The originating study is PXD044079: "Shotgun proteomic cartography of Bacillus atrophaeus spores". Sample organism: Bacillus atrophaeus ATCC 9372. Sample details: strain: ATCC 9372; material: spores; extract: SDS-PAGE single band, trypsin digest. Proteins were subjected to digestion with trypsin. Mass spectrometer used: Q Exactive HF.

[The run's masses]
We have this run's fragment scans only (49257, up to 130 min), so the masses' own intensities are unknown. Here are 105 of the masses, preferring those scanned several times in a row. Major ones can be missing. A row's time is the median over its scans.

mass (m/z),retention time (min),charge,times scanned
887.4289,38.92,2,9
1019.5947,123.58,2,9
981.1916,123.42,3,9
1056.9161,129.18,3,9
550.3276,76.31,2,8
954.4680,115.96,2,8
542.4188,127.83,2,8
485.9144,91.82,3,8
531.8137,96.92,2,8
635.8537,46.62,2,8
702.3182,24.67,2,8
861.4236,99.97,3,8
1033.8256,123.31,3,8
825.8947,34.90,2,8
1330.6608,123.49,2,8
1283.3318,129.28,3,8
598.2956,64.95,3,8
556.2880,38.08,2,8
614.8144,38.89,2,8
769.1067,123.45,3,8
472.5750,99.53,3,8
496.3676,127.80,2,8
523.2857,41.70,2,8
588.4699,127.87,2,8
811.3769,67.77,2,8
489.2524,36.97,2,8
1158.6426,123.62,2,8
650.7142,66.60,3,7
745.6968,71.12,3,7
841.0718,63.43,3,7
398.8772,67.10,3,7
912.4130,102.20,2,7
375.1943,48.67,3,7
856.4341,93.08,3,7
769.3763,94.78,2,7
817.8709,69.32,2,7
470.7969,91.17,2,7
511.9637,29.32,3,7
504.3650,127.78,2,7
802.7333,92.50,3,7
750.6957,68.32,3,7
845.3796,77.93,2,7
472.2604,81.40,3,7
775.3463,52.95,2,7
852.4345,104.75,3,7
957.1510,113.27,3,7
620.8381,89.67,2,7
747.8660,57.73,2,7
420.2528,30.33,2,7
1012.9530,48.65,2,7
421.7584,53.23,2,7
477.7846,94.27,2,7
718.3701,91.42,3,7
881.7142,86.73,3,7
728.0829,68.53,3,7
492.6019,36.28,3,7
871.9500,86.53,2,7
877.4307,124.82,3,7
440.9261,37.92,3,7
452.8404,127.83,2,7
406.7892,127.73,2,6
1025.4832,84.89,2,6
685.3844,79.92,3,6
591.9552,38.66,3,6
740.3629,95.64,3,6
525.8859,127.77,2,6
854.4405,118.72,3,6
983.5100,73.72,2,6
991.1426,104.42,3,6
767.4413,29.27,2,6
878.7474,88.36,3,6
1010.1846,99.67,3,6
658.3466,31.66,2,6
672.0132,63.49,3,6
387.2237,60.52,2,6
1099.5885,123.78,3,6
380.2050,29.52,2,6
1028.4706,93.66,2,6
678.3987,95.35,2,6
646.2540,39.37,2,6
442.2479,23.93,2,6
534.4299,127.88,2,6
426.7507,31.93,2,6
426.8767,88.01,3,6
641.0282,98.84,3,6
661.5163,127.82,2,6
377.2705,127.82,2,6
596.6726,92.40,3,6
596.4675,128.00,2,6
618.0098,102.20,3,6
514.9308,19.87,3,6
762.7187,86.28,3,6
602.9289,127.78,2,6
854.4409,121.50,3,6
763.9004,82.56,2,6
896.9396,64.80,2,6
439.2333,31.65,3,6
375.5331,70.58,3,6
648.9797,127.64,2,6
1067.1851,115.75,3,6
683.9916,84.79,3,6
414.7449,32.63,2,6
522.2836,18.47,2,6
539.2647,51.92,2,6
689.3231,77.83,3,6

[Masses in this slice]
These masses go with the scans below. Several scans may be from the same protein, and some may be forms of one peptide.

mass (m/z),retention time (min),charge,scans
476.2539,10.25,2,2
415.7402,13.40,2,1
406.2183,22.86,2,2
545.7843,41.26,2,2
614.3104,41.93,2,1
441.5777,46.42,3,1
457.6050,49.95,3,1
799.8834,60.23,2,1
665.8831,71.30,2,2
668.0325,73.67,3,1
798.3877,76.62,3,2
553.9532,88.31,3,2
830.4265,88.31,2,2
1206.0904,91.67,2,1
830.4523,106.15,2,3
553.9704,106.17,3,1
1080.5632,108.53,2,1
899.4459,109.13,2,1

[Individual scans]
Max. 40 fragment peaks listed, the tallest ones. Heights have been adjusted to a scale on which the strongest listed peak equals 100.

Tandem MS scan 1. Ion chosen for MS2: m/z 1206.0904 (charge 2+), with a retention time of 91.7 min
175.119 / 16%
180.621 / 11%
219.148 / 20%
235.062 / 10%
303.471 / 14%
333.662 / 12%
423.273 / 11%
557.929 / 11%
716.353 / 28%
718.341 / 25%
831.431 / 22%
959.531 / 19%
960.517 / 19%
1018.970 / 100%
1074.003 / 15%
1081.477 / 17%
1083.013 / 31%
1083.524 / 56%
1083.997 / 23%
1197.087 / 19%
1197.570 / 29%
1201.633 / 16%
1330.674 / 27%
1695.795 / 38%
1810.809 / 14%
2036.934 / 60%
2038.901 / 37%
Proposed sequence: FVKPEDSYDELEKLTNQAER
Estimated confidence: 99%
Close rivals: none
Peaks accounted for: 1018.970 is y17^2, 2036.934 is y17, 1083.524 is y18^2+i, 1695.795 is y14, 1083.013 is y18^2, 1197.570 is precursor-NH3^2, 716.353 is b6, 1330.674 is y11, 718.341 is y6, 831.431 is y7, 219.148 is a2, 1197.087 is precursor-H2O^2, 959.531 is y8, 1081.477 is b9, 1201.633 is y10, 175.119 is y1, 1074.003 is y18-H2O^2, 1810.809 is y15

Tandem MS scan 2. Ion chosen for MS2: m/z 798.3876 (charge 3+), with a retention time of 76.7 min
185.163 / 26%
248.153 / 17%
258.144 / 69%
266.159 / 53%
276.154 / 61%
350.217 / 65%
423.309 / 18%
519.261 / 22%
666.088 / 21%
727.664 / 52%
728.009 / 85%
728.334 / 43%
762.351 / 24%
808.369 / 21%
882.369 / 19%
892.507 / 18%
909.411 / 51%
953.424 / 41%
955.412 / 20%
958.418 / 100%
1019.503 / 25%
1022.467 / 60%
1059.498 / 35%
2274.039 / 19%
Proposed sequence: LVHKGEDLSDFDKFEELDEK
Estimated confidence: 90%
Close rivals: none
Peaks accounted for: 958.418 is y16^2, 258.144 is y2-H2O, 350.217 is b3, 276.154 is y2, 1022.467 is y17^2, 266.159 is internal-HK, 727.664 is y18^3, 909.411 is y7, 1059.498 is b18^2, 185.163 is a2, 1019.503 is y8-H2O, 762.351 is y6, 519.261 is y8^2

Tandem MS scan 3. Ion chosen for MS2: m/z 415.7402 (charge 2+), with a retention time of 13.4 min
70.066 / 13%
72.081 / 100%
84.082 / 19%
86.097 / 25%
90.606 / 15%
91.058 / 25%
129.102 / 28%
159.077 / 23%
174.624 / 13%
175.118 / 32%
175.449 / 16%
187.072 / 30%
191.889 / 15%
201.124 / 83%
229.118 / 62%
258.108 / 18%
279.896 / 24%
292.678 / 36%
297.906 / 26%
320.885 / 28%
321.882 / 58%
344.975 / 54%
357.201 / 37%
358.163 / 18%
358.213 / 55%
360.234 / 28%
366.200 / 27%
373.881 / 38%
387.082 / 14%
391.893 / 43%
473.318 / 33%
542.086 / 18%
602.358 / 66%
Proposed sequence: VEELKGR
Estimated confidence: 99%
Close rivals: none
Peaks accounted for: 72.081 is immonium V, 201.124 is a2, 602.358 is y5, 229.118 is b2, 357.201 is y6-H2O^2, 292.678 is y5-H2O^2, 473.318 is y4, 175.118 is y1, 360.234 is y3, 366.200 is y6^2, 86.097 is immonium L/I, 84.082 is immonium K-NH3, 358.163 is b3

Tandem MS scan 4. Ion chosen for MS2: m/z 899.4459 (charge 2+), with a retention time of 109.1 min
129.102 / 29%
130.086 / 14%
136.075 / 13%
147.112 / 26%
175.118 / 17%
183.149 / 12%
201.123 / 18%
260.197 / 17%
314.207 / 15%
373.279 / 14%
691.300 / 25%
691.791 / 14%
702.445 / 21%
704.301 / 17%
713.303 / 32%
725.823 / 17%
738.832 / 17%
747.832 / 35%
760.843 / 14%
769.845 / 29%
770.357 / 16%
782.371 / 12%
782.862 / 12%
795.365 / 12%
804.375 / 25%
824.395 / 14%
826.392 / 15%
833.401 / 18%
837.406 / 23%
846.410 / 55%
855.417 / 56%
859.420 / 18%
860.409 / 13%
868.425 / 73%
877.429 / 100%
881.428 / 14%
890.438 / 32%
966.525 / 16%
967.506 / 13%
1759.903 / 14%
Proposed sequence: ETTNTPVSLDSIELIK, carrying a calcium ion in place of two protons (+37.947 Da) at an undetermined site
Estimated confidence: 40%
Close rivals: something else - 60%
Peaks accounted for: 855.417 is y7, 890.438 is precursor-H2O^2, 129.102 is y1-H2O, 147.112 is y1, 837.406 is y7-H2O, 702.445 is y6, 260.197 is y2, 130.086 is y1-NH3, 373.279 is y3

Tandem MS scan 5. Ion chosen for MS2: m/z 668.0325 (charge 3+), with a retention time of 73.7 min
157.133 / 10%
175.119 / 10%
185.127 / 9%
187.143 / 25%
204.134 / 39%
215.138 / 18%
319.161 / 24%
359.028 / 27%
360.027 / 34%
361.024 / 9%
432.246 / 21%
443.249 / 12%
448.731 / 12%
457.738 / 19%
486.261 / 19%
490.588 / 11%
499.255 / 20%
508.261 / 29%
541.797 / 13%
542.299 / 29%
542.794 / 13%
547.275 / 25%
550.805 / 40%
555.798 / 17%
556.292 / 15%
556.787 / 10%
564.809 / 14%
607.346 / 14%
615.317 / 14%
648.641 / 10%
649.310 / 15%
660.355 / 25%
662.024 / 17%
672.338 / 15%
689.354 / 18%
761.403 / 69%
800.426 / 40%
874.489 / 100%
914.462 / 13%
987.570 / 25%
Proposed sequence: TLRDEGKNTIITIDIDGK
Estimated confidence: 99%
Close rivals: none
Peaks accounted for: 874.489 is y8, 761.403 is y7, 800.426 is b7, 204.134 is y2, 508.261 is b9^2, 660.355 is y6, 187.143 is a2, 547.275 is y5, 987.570 is y9, 319.161 is y3, 432.246 is y4, 499.255 is b9-H2O^2, 457.738 is b8^2, 486.261 is b4, 215.138 is b2, 662.024 is precursor-H2O^3, 555.798 is b10-H2O^2, 672.338 is b6, 556.292 is b10-NH3^2, 564.809 is b10^2, 615.317 is b5, 914.462 is b8, 443.249 is internal-ITID, 448.731 is b8-H2O^2

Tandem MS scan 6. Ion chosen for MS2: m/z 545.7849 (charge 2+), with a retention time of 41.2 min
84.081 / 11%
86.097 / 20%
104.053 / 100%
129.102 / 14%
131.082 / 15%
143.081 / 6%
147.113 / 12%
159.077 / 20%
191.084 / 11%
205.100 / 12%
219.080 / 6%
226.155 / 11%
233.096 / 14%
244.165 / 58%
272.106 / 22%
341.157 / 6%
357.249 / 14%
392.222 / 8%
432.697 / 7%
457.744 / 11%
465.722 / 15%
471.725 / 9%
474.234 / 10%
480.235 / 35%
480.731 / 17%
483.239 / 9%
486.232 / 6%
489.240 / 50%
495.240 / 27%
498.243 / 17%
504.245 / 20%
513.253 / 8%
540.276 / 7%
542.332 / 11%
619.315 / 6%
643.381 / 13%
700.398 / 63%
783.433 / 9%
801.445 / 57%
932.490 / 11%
Proposed sequence: ASMTGTGQLPK
Estimated confidence: 90%
Close rivals: none
Peaks accounted for: 104.053 is immonium M, 700.398 is y7, 244.165 is y2, 801.445 is y8, 272.106 is b3-H2O, 159.077 is b2, 86.097 is immonium L/I, 131.082 is a2, 357.249 is y3, 233.096 is internal-MT, 129.102 is y1-H2O, 643.381 is y6, 205.100 is internal-MT-CO, 147.113 is y1, 84.081 is immonium K-NH3, 932.490 is y9, 542.332 is y5, 191.084 is internal-SM-CO, 226.155 is y2-H2O, 457.744 is y9-H2O^2, 783.433 is y8-H2O, 392.222 is y8-H2O^2, 219.080 is internal-SM

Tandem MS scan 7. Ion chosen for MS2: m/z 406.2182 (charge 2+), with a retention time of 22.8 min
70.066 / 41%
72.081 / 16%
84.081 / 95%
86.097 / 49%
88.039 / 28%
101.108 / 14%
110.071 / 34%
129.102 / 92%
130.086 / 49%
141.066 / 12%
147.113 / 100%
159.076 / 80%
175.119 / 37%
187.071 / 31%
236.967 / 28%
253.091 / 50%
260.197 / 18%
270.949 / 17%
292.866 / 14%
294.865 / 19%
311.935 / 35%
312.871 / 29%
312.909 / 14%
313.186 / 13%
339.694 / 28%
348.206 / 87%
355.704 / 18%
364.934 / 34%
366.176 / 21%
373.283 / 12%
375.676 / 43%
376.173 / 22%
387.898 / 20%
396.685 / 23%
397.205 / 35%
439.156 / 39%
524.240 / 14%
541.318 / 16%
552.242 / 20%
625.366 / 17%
Proposed sequence: DADHIIK
Estimated confidence: 98%
Close rivals: none
Peaks accounted for: 147.113 is y1, 84.081 is immonium K-NH3, 129.102 is y1-H2O, 159.076 is a2, 86.097 is immonium L/I, 130.086 is y1-NH3, 439.156 is b4, 110.071 is immonium H, 187.071 is b2, 88.039 is a1, 366.176 is internal-DHI, 552.242 is b5, 260.197 is y2, 625.366 is y5, 101.108 is immonium K, 313.186 is y5^2, 373.283 is y3

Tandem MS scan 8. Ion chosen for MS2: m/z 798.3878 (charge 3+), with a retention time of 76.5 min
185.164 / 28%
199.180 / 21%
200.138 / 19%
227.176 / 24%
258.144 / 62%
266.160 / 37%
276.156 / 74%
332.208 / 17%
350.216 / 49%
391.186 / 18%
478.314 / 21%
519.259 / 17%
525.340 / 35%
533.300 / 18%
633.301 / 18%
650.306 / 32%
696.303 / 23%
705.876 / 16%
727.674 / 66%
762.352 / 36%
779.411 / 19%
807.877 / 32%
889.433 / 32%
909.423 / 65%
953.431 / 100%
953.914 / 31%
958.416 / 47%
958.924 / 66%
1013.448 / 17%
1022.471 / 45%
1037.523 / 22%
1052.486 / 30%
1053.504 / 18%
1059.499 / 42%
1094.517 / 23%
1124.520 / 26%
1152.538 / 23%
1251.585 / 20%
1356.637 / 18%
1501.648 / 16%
The same precursor as scan 2 and at about the same time. Shared peaks include that scan's b3, b18^2, y2, y6, y7, y8^2, y16^2 and y17^2.
Proposed sequence: LVHKGEDLSDFDKFEELDEK
Estimated confidence: 99%
Close rivals: none
Peaks accounted for: 276.156 is y2, 958.924 is y16^2+i, 909.423 is y7, 258.144 is y2-H2O, 350.216 is b3, 958.416 is y16^2, 1022.471 is y17^2, 1059.499 is b18^2, 266.160 is internal-HK, 762.352 is y6, 650.306 is y10^2, 807.877 is y13^2, 185.164 is a2, 1152.538 is y9, 1037.523 is y8, 478.314 is b4, 779.411 is b7, 391.186 is y3, 1356.637 is b12, 633.301 is y5, 519.259 is y8^2, 332.208 is b3-H2O, 1013.448 is y17-H2O^2, 1501.648 is y12

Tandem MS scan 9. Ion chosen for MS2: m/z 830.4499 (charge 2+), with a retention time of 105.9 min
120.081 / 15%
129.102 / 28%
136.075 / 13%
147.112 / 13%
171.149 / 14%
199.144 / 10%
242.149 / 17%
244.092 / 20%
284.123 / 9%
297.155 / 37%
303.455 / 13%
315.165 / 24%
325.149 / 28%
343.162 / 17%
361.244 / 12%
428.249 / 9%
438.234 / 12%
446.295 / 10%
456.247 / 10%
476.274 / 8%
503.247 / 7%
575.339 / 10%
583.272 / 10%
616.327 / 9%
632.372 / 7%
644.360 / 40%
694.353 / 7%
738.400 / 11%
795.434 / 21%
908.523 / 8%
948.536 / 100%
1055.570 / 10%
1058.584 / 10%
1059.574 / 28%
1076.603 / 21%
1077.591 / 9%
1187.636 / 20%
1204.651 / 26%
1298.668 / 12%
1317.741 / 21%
Proposed sequence: EGGVLQQPLYELSVK
Estimated confidence: 99%
Close rivals: none
Peaks accounted for: 948.536 is y8, 325.149 is b4-H2O, 129.102 is y1-H2O, 1059.574 is y9-NH3, 1204.651 is y10, 315.165 is a4, 1317.741 is y11, 1076.603 is y9, 1187.636 is y10-NH3, 244.092 is b3, 343.162 is b4, 242.149 is internal-LQ, 136.075 is immonium Y, 147.112 is y1, 438.234 is b5-H2O, 738.400 is y6, 575.339 is y5, 456.247 is b5, 446.295 is y4, 1058.584 is y9-H2O, 428.249 is a5, 503.247 is internal-PLYE, 694.353 is b7-H2O

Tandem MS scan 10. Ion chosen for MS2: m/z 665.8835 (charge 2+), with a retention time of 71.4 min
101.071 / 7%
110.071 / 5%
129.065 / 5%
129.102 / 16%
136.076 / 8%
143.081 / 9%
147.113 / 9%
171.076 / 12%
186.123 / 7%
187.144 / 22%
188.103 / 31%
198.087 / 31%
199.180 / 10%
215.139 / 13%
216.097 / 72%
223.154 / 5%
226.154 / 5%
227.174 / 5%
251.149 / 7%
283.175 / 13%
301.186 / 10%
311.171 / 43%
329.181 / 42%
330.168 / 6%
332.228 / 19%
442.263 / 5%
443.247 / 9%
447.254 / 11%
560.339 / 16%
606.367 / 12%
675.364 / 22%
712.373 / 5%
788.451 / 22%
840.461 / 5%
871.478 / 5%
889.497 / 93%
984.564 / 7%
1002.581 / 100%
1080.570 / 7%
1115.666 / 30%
Proposed sequence: NTIITIDIDGKK
Estimated confidence: 99%
Close rivals: none
Peaks accounted for: 1002.581 is y9, 889.497 is y8, 216.097 is b2, 311.171 is b3-H2O, 329.181 is b3, 198.087 is b2-H2O, 188.103 is a2, 1115.666 is y10, 675.364 is y6, 187.144 is internal-TI-CO, 788.451 is y7, 332.228 is y3, 129.102 is y1-H2O, 560.339 is y5, 215.139 is internal-TI, 447.254 is y4, 199.180 is internal-II-CO, 301.186 is a3, 443.247 is internal-ITID, 147.113 is y1, 984.564 is y9-H2O, 186.123 is internal-GK, 227.174 is internal-II, 871.478 is y8-H2O, 442.263 is b4

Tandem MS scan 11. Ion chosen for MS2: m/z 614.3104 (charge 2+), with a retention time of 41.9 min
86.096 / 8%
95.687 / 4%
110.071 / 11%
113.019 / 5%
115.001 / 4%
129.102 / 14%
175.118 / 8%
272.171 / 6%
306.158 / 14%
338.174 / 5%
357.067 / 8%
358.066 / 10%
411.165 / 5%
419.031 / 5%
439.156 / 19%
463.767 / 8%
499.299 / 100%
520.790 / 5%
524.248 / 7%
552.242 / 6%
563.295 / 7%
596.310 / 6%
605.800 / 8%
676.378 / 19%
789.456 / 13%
Relative to scan 7, the neutral mass is about 416.18 Da heavier. Recurring here: that scan's b4 and b5. Moved by the same mass: scan 7's y1 to 563.295 (y4 here), y2 to 676.378 (y5 here), y3 to 789.456 (y6 here).
Proposed sequence: DADHIIKEMR
Estimated confidence: 99%
Close rivals: none
Peaks accounted for: 439.156 is b4, 676.378 is y5, 306.158 is y2, 789.456 is y6, 110.071 is immonium H, 463.767 is y7^2, 86.096 is immonium L/I, 175.118 is y1, 605.800 is precursor-NH3^2, 563.295 is y4, 524.248 is a5, 552.242 is b5

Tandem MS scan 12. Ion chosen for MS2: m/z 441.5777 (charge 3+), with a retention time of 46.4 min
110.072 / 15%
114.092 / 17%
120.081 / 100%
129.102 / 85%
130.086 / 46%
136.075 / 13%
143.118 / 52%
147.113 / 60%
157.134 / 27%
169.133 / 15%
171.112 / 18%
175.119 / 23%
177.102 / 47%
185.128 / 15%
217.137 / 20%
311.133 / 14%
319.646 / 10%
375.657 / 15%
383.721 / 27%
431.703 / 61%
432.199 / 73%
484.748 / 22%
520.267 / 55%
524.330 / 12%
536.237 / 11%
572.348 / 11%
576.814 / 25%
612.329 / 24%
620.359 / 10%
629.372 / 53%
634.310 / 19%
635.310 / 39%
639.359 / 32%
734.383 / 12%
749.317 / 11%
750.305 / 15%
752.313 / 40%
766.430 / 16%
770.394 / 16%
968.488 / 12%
Proposed sequence: VAIASDHGGVQIR
Estimated confidence: 99%
Close rivals: none
Peaks accounted for: 520.267 is y10^2, 629.372 is y6, 143.118 is a2, 383.721 is y7^2, 576.814 is y11^2, 612.329 is y12^2, 175.119 is y1, 484.748 is y9^2, 171.112 is b2, 766.430 is y7, 110.072 is immonium H, 968.488 is y9, 572.348 is y5

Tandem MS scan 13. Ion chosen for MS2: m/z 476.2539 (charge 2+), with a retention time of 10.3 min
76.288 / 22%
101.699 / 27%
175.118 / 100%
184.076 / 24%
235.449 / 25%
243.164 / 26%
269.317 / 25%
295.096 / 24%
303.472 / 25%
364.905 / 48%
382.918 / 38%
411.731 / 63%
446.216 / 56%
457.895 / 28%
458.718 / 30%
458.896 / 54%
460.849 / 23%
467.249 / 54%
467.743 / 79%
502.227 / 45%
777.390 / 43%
Proposed sequence: ERTDFKR
Estimated confidence: 75%
Close rivals: something else - 25%
Peaks accounted for: 175.118 is y1, 467.743 is precursor-NH3^2, 411.731 is y6^2, 467.249 is precursor-H2O^2, 502.227 is b4, 777.390 is b6

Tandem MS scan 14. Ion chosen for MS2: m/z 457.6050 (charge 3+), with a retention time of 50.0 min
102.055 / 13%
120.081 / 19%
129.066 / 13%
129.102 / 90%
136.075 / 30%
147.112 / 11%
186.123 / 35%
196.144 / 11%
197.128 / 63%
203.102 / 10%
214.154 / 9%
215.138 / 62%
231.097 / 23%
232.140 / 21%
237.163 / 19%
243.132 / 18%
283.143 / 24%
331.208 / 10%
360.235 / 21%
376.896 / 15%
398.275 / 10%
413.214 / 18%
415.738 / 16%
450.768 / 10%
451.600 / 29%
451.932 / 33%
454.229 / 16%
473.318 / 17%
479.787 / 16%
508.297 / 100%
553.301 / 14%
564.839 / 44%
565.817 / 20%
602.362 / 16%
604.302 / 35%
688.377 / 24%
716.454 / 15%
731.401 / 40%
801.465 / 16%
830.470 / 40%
Against scan 3, the neutral mass is about 540.33 Da heavier. Shared peaks include that scan's y3, y4 and y5.
Proposed sequence: ELIGKVEELKGR
Estimated confidence: 99%
Close rivals: none
Peaks accounted for: 508.297 is y9^2, 215.138 is a2, 564.839 is y10^2, 731.401 is y6, 830.470 is y7, 186.123 is internal-GK, 451.932 is precursor-NH3^3, 451.600 is precursor-H2O^3, 232.140 is y2, 360.235 is y3, 237.163 is y4^2, 243.132 is b2, 473.318 is y4, 479.787 is y8^2, 602.362 is y5, 415.738 is y7^2, 376.896 is y10^3, 102.055 is a1, 398.275 is internal-IGKV

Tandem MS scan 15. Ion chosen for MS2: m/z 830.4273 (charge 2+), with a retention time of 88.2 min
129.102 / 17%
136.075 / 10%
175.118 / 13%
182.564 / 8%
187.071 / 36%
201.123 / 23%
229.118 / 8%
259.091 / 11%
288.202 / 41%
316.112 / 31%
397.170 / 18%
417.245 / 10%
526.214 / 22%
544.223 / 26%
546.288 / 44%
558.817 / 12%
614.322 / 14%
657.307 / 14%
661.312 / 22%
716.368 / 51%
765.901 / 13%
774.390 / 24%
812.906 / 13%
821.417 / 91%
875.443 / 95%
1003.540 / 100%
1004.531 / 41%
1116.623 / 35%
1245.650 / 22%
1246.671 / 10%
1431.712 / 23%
Proposed sequence: EVGEEIKTLDEELR
Estimated confidence: 99%
Close rivals: none
Peaks accounted for: 1003.540 is y8, 875.443 is y7, 821.417 is precursor-H2O^2, 716.368 is y12^2, 546.288 is y4, 288.202 is y2, 187.071 is internal-GE, 1116.623 is y9, 316.112 is internal-GEE, 544.223 is b5, 774.390 is y6, 201.123 is a2, 661.312 is y5, 526.214 is b5-H2O, 397.170 is b4-H2O, 657.307 is b6, 765.901 is y13^2, 175.118 is y1, 558.817 is y9^2, 259.091 is internal-EE, 417.245 is y3, 229.118 is b2

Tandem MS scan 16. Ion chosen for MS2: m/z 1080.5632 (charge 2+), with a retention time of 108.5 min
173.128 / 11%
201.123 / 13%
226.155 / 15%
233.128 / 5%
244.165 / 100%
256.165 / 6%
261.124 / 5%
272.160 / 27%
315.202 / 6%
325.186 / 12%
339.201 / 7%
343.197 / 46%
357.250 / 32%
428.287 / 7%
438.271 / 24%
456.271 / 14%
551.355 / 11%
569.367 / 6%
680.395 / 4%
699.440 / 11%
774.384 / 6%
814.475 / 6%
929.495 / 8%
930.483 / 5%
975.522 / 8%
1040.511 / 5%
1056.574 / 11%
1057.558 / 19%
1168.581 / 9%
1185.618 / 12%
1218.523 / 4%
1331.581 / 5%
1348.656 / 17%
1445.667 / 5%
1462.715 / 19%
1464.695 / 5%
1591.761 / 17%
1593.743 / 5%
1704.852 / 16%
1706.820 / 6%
Proposed sequence: TVAAILENYQQDDGSVVIPK
Estimated confidence: 99%
Close rivals: none
Peaks accounted for: 244.165 is y2, 343.197 is b4, 357.250 is y3, 272.160 is b3, 438.271 is b5-H2O, 1057.558 is y10, 1462.715 is y13, 1591.761 is y14, 1704.852 is y15, 226.155 is y2-H2O, 201.123 is b2, 325.186 is b4-H2O, 1185.618 is y11, 551.355 is b6-H2O, 173.128 is a2, 699.440 is y7, 1168.581 is y11-NH3, 975.522 is b9, 929.495 is y9, 315.202 is a4, 814.475 is y8, 569.367 is b6, 256.165 is internal-AAI, 680.395 is b7-H2O

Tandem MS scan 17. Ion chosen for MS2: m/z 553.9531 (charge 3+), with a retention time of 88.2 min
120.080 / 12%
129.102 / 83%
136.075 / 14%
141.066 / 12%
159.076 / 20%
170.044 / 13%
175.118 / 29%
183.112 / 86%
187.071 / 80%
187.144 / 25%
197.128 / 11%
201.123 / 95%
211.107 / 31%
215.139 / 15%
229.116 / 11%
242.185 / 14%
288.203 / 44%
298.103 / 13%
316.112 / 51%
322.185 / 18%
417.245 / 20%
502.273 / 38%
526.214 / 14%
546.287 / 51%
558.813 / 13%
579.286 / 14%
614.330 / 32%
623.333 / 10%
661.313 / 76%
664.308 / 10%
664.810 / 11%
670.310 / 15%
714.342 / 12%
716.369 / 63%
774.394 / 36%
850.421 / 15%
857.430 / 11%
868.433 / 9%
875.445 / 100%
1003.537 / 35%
The same neutral mass as scan 15, at another charge and at about the same time. Recurring here: that scan's y3, y4, y5, y6, y7, y8, y9^2 and y12^2.
Proposed sequence: EVGEEIKTLDEELR
Estimated confidence: 99%
Close rivals: none
Peaks accounted for: 875.445 is y7, 201.123 is a2, 187.071 is internal-GE, 661.313 is y5, 716.369 is y12^2, 316.112 is internal-GEE, 546.287 is y4, 288.203 is y2, 502.273 is y8^2, 774.394 is y6, 1003.537 is y8, 614.330 is y10-H2O^2, 211.107 is b2-H2O, 175.118 is y1, 187.144 is internal-TL-CO, 417.245 is y3, 159.076 is internal-GE-CO, 215.139 is internal-TL, 526.214 is b5-H2O, 242.185 is internal-IK, 558.813 is y9^2, 298.103 is internal-GEE-H2O, 229.116 is b2, 857.430 is y7-H2O, 197.128 is internal-TL-H2O, 623.333 is y10^2, 868.433 is b8-H2O

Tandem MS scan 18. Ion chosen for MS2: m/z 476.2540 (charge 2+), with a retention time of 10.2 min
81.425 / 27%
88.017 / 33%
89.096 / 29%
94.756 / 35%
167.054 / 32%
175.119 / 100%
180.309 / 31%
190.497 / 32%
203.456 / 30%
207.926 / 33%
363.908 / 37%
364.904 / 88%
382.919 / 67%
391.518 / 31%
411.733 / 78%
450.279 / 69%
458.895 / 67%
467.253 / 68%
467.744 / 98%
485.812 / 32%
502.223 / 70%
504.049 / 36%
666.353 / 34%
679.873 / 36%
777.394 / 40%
Proposed sequence: ERTDFKR
Estimated confidence: 98%
Close rivals: none
Peaks accounted for: 175.119 is y1, 467.744 is precursor-NH3^2, 411.733 is y6^2, 502.223 is b4, 450.279 is y3, 467.253 is precursor-H2O^2, 777.394 is b6, 666.353 is y5

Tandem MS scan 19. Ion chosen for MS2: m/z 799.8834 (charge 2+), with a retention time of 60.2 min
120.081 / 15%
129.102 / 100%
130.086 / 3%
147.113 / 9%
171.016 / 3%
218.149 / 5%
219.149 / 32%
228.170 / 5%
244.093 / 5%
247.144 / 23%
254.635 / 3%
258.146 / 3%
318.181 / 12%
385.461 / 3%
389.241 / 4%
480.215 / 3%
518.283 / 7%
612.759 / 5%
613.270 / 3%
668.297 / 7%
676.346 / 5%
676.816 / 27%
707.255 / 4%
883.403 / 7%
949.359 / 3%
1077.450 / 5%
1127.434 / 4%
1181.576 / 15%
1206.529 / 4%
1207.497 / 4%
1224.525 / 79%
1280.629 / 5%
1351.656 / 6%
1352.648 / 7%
Compared with scan 1, this peptide measures about 812.41 Da lighter. Moved by the same mass, divided by the ion's charge: scan 1's y8 to 147.113 (y1 here), y17 to 1224.525 (y10 here), y17^2 to 612.759 (y10^2 here), y18^2 to 676.816 (y11^2 here).
Proposed sequence: FVKPEDSYDELEK
Estimated confidence: 99%
Close rivals: none
Peaks accounted for: 129.102 is y1-H2O, 1224.525 is y10, 219.149 is a2, 676.816 is y11^2, 247.144 is b2, 120.081 is immonium F, 147.113 is y1, 518.283 is y4, 883.403 is y7, 668.297 is y11-NH3^2, 612.759 is y10^2, 228.170 is internal-VK, 707.255 is internal-PEDSYD, 389.241 is y3, 1207.497 is y10-NH3, 1206.529 is y10-H2O, 258.146 is y2-H2O, 130.086 is y1-NH3

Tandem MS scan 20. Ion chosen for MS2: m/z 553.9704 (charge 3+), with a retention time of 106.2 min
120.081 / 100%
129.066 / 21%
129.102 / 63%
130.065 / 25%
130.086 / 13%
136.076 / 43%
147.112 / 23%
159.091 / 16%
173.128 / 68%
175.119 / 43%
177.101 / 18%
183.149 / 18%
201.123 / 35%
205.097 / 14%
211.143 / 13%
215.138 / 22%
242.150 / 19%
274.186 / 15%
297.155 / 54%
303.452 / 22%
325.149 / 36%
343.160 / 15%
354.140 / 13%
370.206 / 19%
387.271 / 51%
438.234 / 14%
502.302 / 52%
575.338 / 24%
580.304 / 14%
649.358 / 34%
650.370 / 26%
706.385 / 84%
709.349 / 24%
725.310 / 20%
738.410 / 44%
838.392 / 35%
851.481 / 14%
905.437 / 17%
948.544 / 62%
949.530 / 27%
The same neutral mass as scan 9, in a different charge state and at about the same time. Shared peaks include that scan's b4, y1, y5, y6 and y8.
Proposed sequence: EGGVLQQPLYELSVK
Estimated confidence: 90%
Close rivals: none
Peaks accounted for: 129.102 is y1-H2O, 948.544 is y8, 738.410 is y6, 136.076 is immonium Y, 325.149 is b4-H2O, 650.370 is y11-H2O^2, 575.338 is y5, 147.112 is y1, 215.138 is y4-NH3^2, 370.206 is internal-LQQ, 343.160 is b4, 438.234 is b5-H2O, 851.481 is y7, 130.086 is y1-NH3
Probable second peptide in the scan: LSEHLEELGFDLVR, charge 3, m/z 552.96; its peaks: 175.119 is y1, 201.123 is b2, 274.186 is y2, 387.271 is y3, 580.304 is b5, 706.385 is y6, 709.349 is b6, 838.392 is b7

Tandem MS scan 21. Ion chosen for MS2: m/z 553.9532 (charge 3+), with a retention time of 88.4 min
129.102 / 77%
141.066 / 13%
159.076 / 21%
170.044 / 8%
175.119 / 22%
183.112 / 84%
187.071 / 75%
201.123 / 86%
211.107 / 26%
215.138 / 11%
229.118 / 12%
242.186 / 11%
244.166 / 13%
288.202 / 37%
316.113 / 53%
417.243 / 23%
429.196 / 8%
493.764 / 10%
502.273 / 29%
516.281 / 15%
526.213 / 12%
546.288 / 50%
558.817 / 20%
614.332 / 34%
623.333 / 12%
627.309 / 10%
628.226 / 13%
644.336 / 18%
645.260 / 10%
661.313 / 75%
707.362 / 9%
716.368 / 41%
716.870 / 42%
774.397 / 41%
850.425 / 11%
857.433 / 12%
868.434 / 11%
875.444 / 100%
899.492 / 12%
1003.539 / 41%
The same precursor as scan 17 and at about the same time. Recurring here: that scan's y5, y6, y7, y8, y8^2, y9^2, y10^2 and y12^2.
Proposed sequence: EVGEEIKTLDEELR
Estimated confidence: 99%
Close rivals: none
Peaks accounted for: 875.444 is y7, 201.123 is a2, 661.313 is y5, 187.071 is internal-GE, 316.113 is internal-GEE, 546.288 is y4, 716.870 is y12^2+i, 774.397 is y6, 1003.539 is y8, 716.368 is y12^2, 288.202 is y2, 614.332 is y10-H2O^2, 502.273 is y8^2, 211.107 is b2-H2O, 417.243 is y3, 175.119 is y1, 159.076 is internal-GE-CO, 558.817 is y9^2, 623.333 is y10^2, 857.433 is y7-H2O, 229.118 is b2, 526.213 is b5-H2O, 868.434 is b8-H2O, 215.138 is internal-TL, 242.186 is internal-IK, 493.764 is y8-NH3^2, 707.362 is y12-H2O^2, 429.196 is internal-GEEI

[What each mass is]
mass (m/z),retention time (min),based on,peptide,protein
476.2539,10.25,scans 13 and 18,ERTDFKR,rplY
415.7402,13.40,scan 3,VEELKGR,serS
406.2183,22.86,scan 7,DADHIIK,serS
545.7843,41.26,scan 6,ASMTGTGQLPK,serS
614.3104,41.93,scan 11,DADHIIKEMR,serS
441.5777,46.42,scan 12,VAIASDHGGVQIR,Ribose-5-phosphate isomerase B (A0ABM5M268)
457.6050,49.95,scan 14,ELIGKVEELKGR,serS
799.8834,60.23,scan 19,FVKPEDSYDELEK,serS
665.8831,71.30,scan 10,NTIITIDIDGKK,rplY
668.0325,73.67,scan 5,TLRDEGKNTIITIDIDGK,rplY
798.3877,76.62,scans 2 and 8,LVHKGEDLSDFDKFEELDEK,serS
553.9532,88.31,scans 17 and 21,EVGEEIKTLDEELR,serS
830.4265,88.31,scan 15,EVGEEIKTLDEELR,serS
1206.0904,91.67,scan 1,FVKPEDSYDELEKLTNQAER,serS
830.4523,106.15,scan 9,EGGVLQQPLYELSVK,rplY
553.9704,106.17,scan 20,EGGVLQQPLYELSVK,rplY
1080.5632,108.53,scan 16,TVAAILENYQQDDGSVVIPK,serS
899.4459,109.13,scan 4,ETTNTPVSLDSIELIK with a calcium ion in place of two protons (+37.947 Da) (unlocalised) (only a guess),"rplY, if the peptide is right"

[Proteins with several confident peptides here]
- Scans 1, 2, 3, 6, 7, 8, 11, 14, 15, 16, 17, 19 and 21: 10 peptides of Serine--tRNA ligase (serS, A0ABM5M3A6). These scans cover residues 18-37, 40-51, 68-91, 203-213, 289-308 and 392-411 of its 425 residues.
- Scans 5, 9, 10, 18 and 20: 4 peptides of Large ribosomal subunit protein bL25 (rplY, A0ABM5M3G2). These scans cover residues 8-14, 50-68 and 116-130 of its 205 residues. Scans 4 and 13 may belong here too.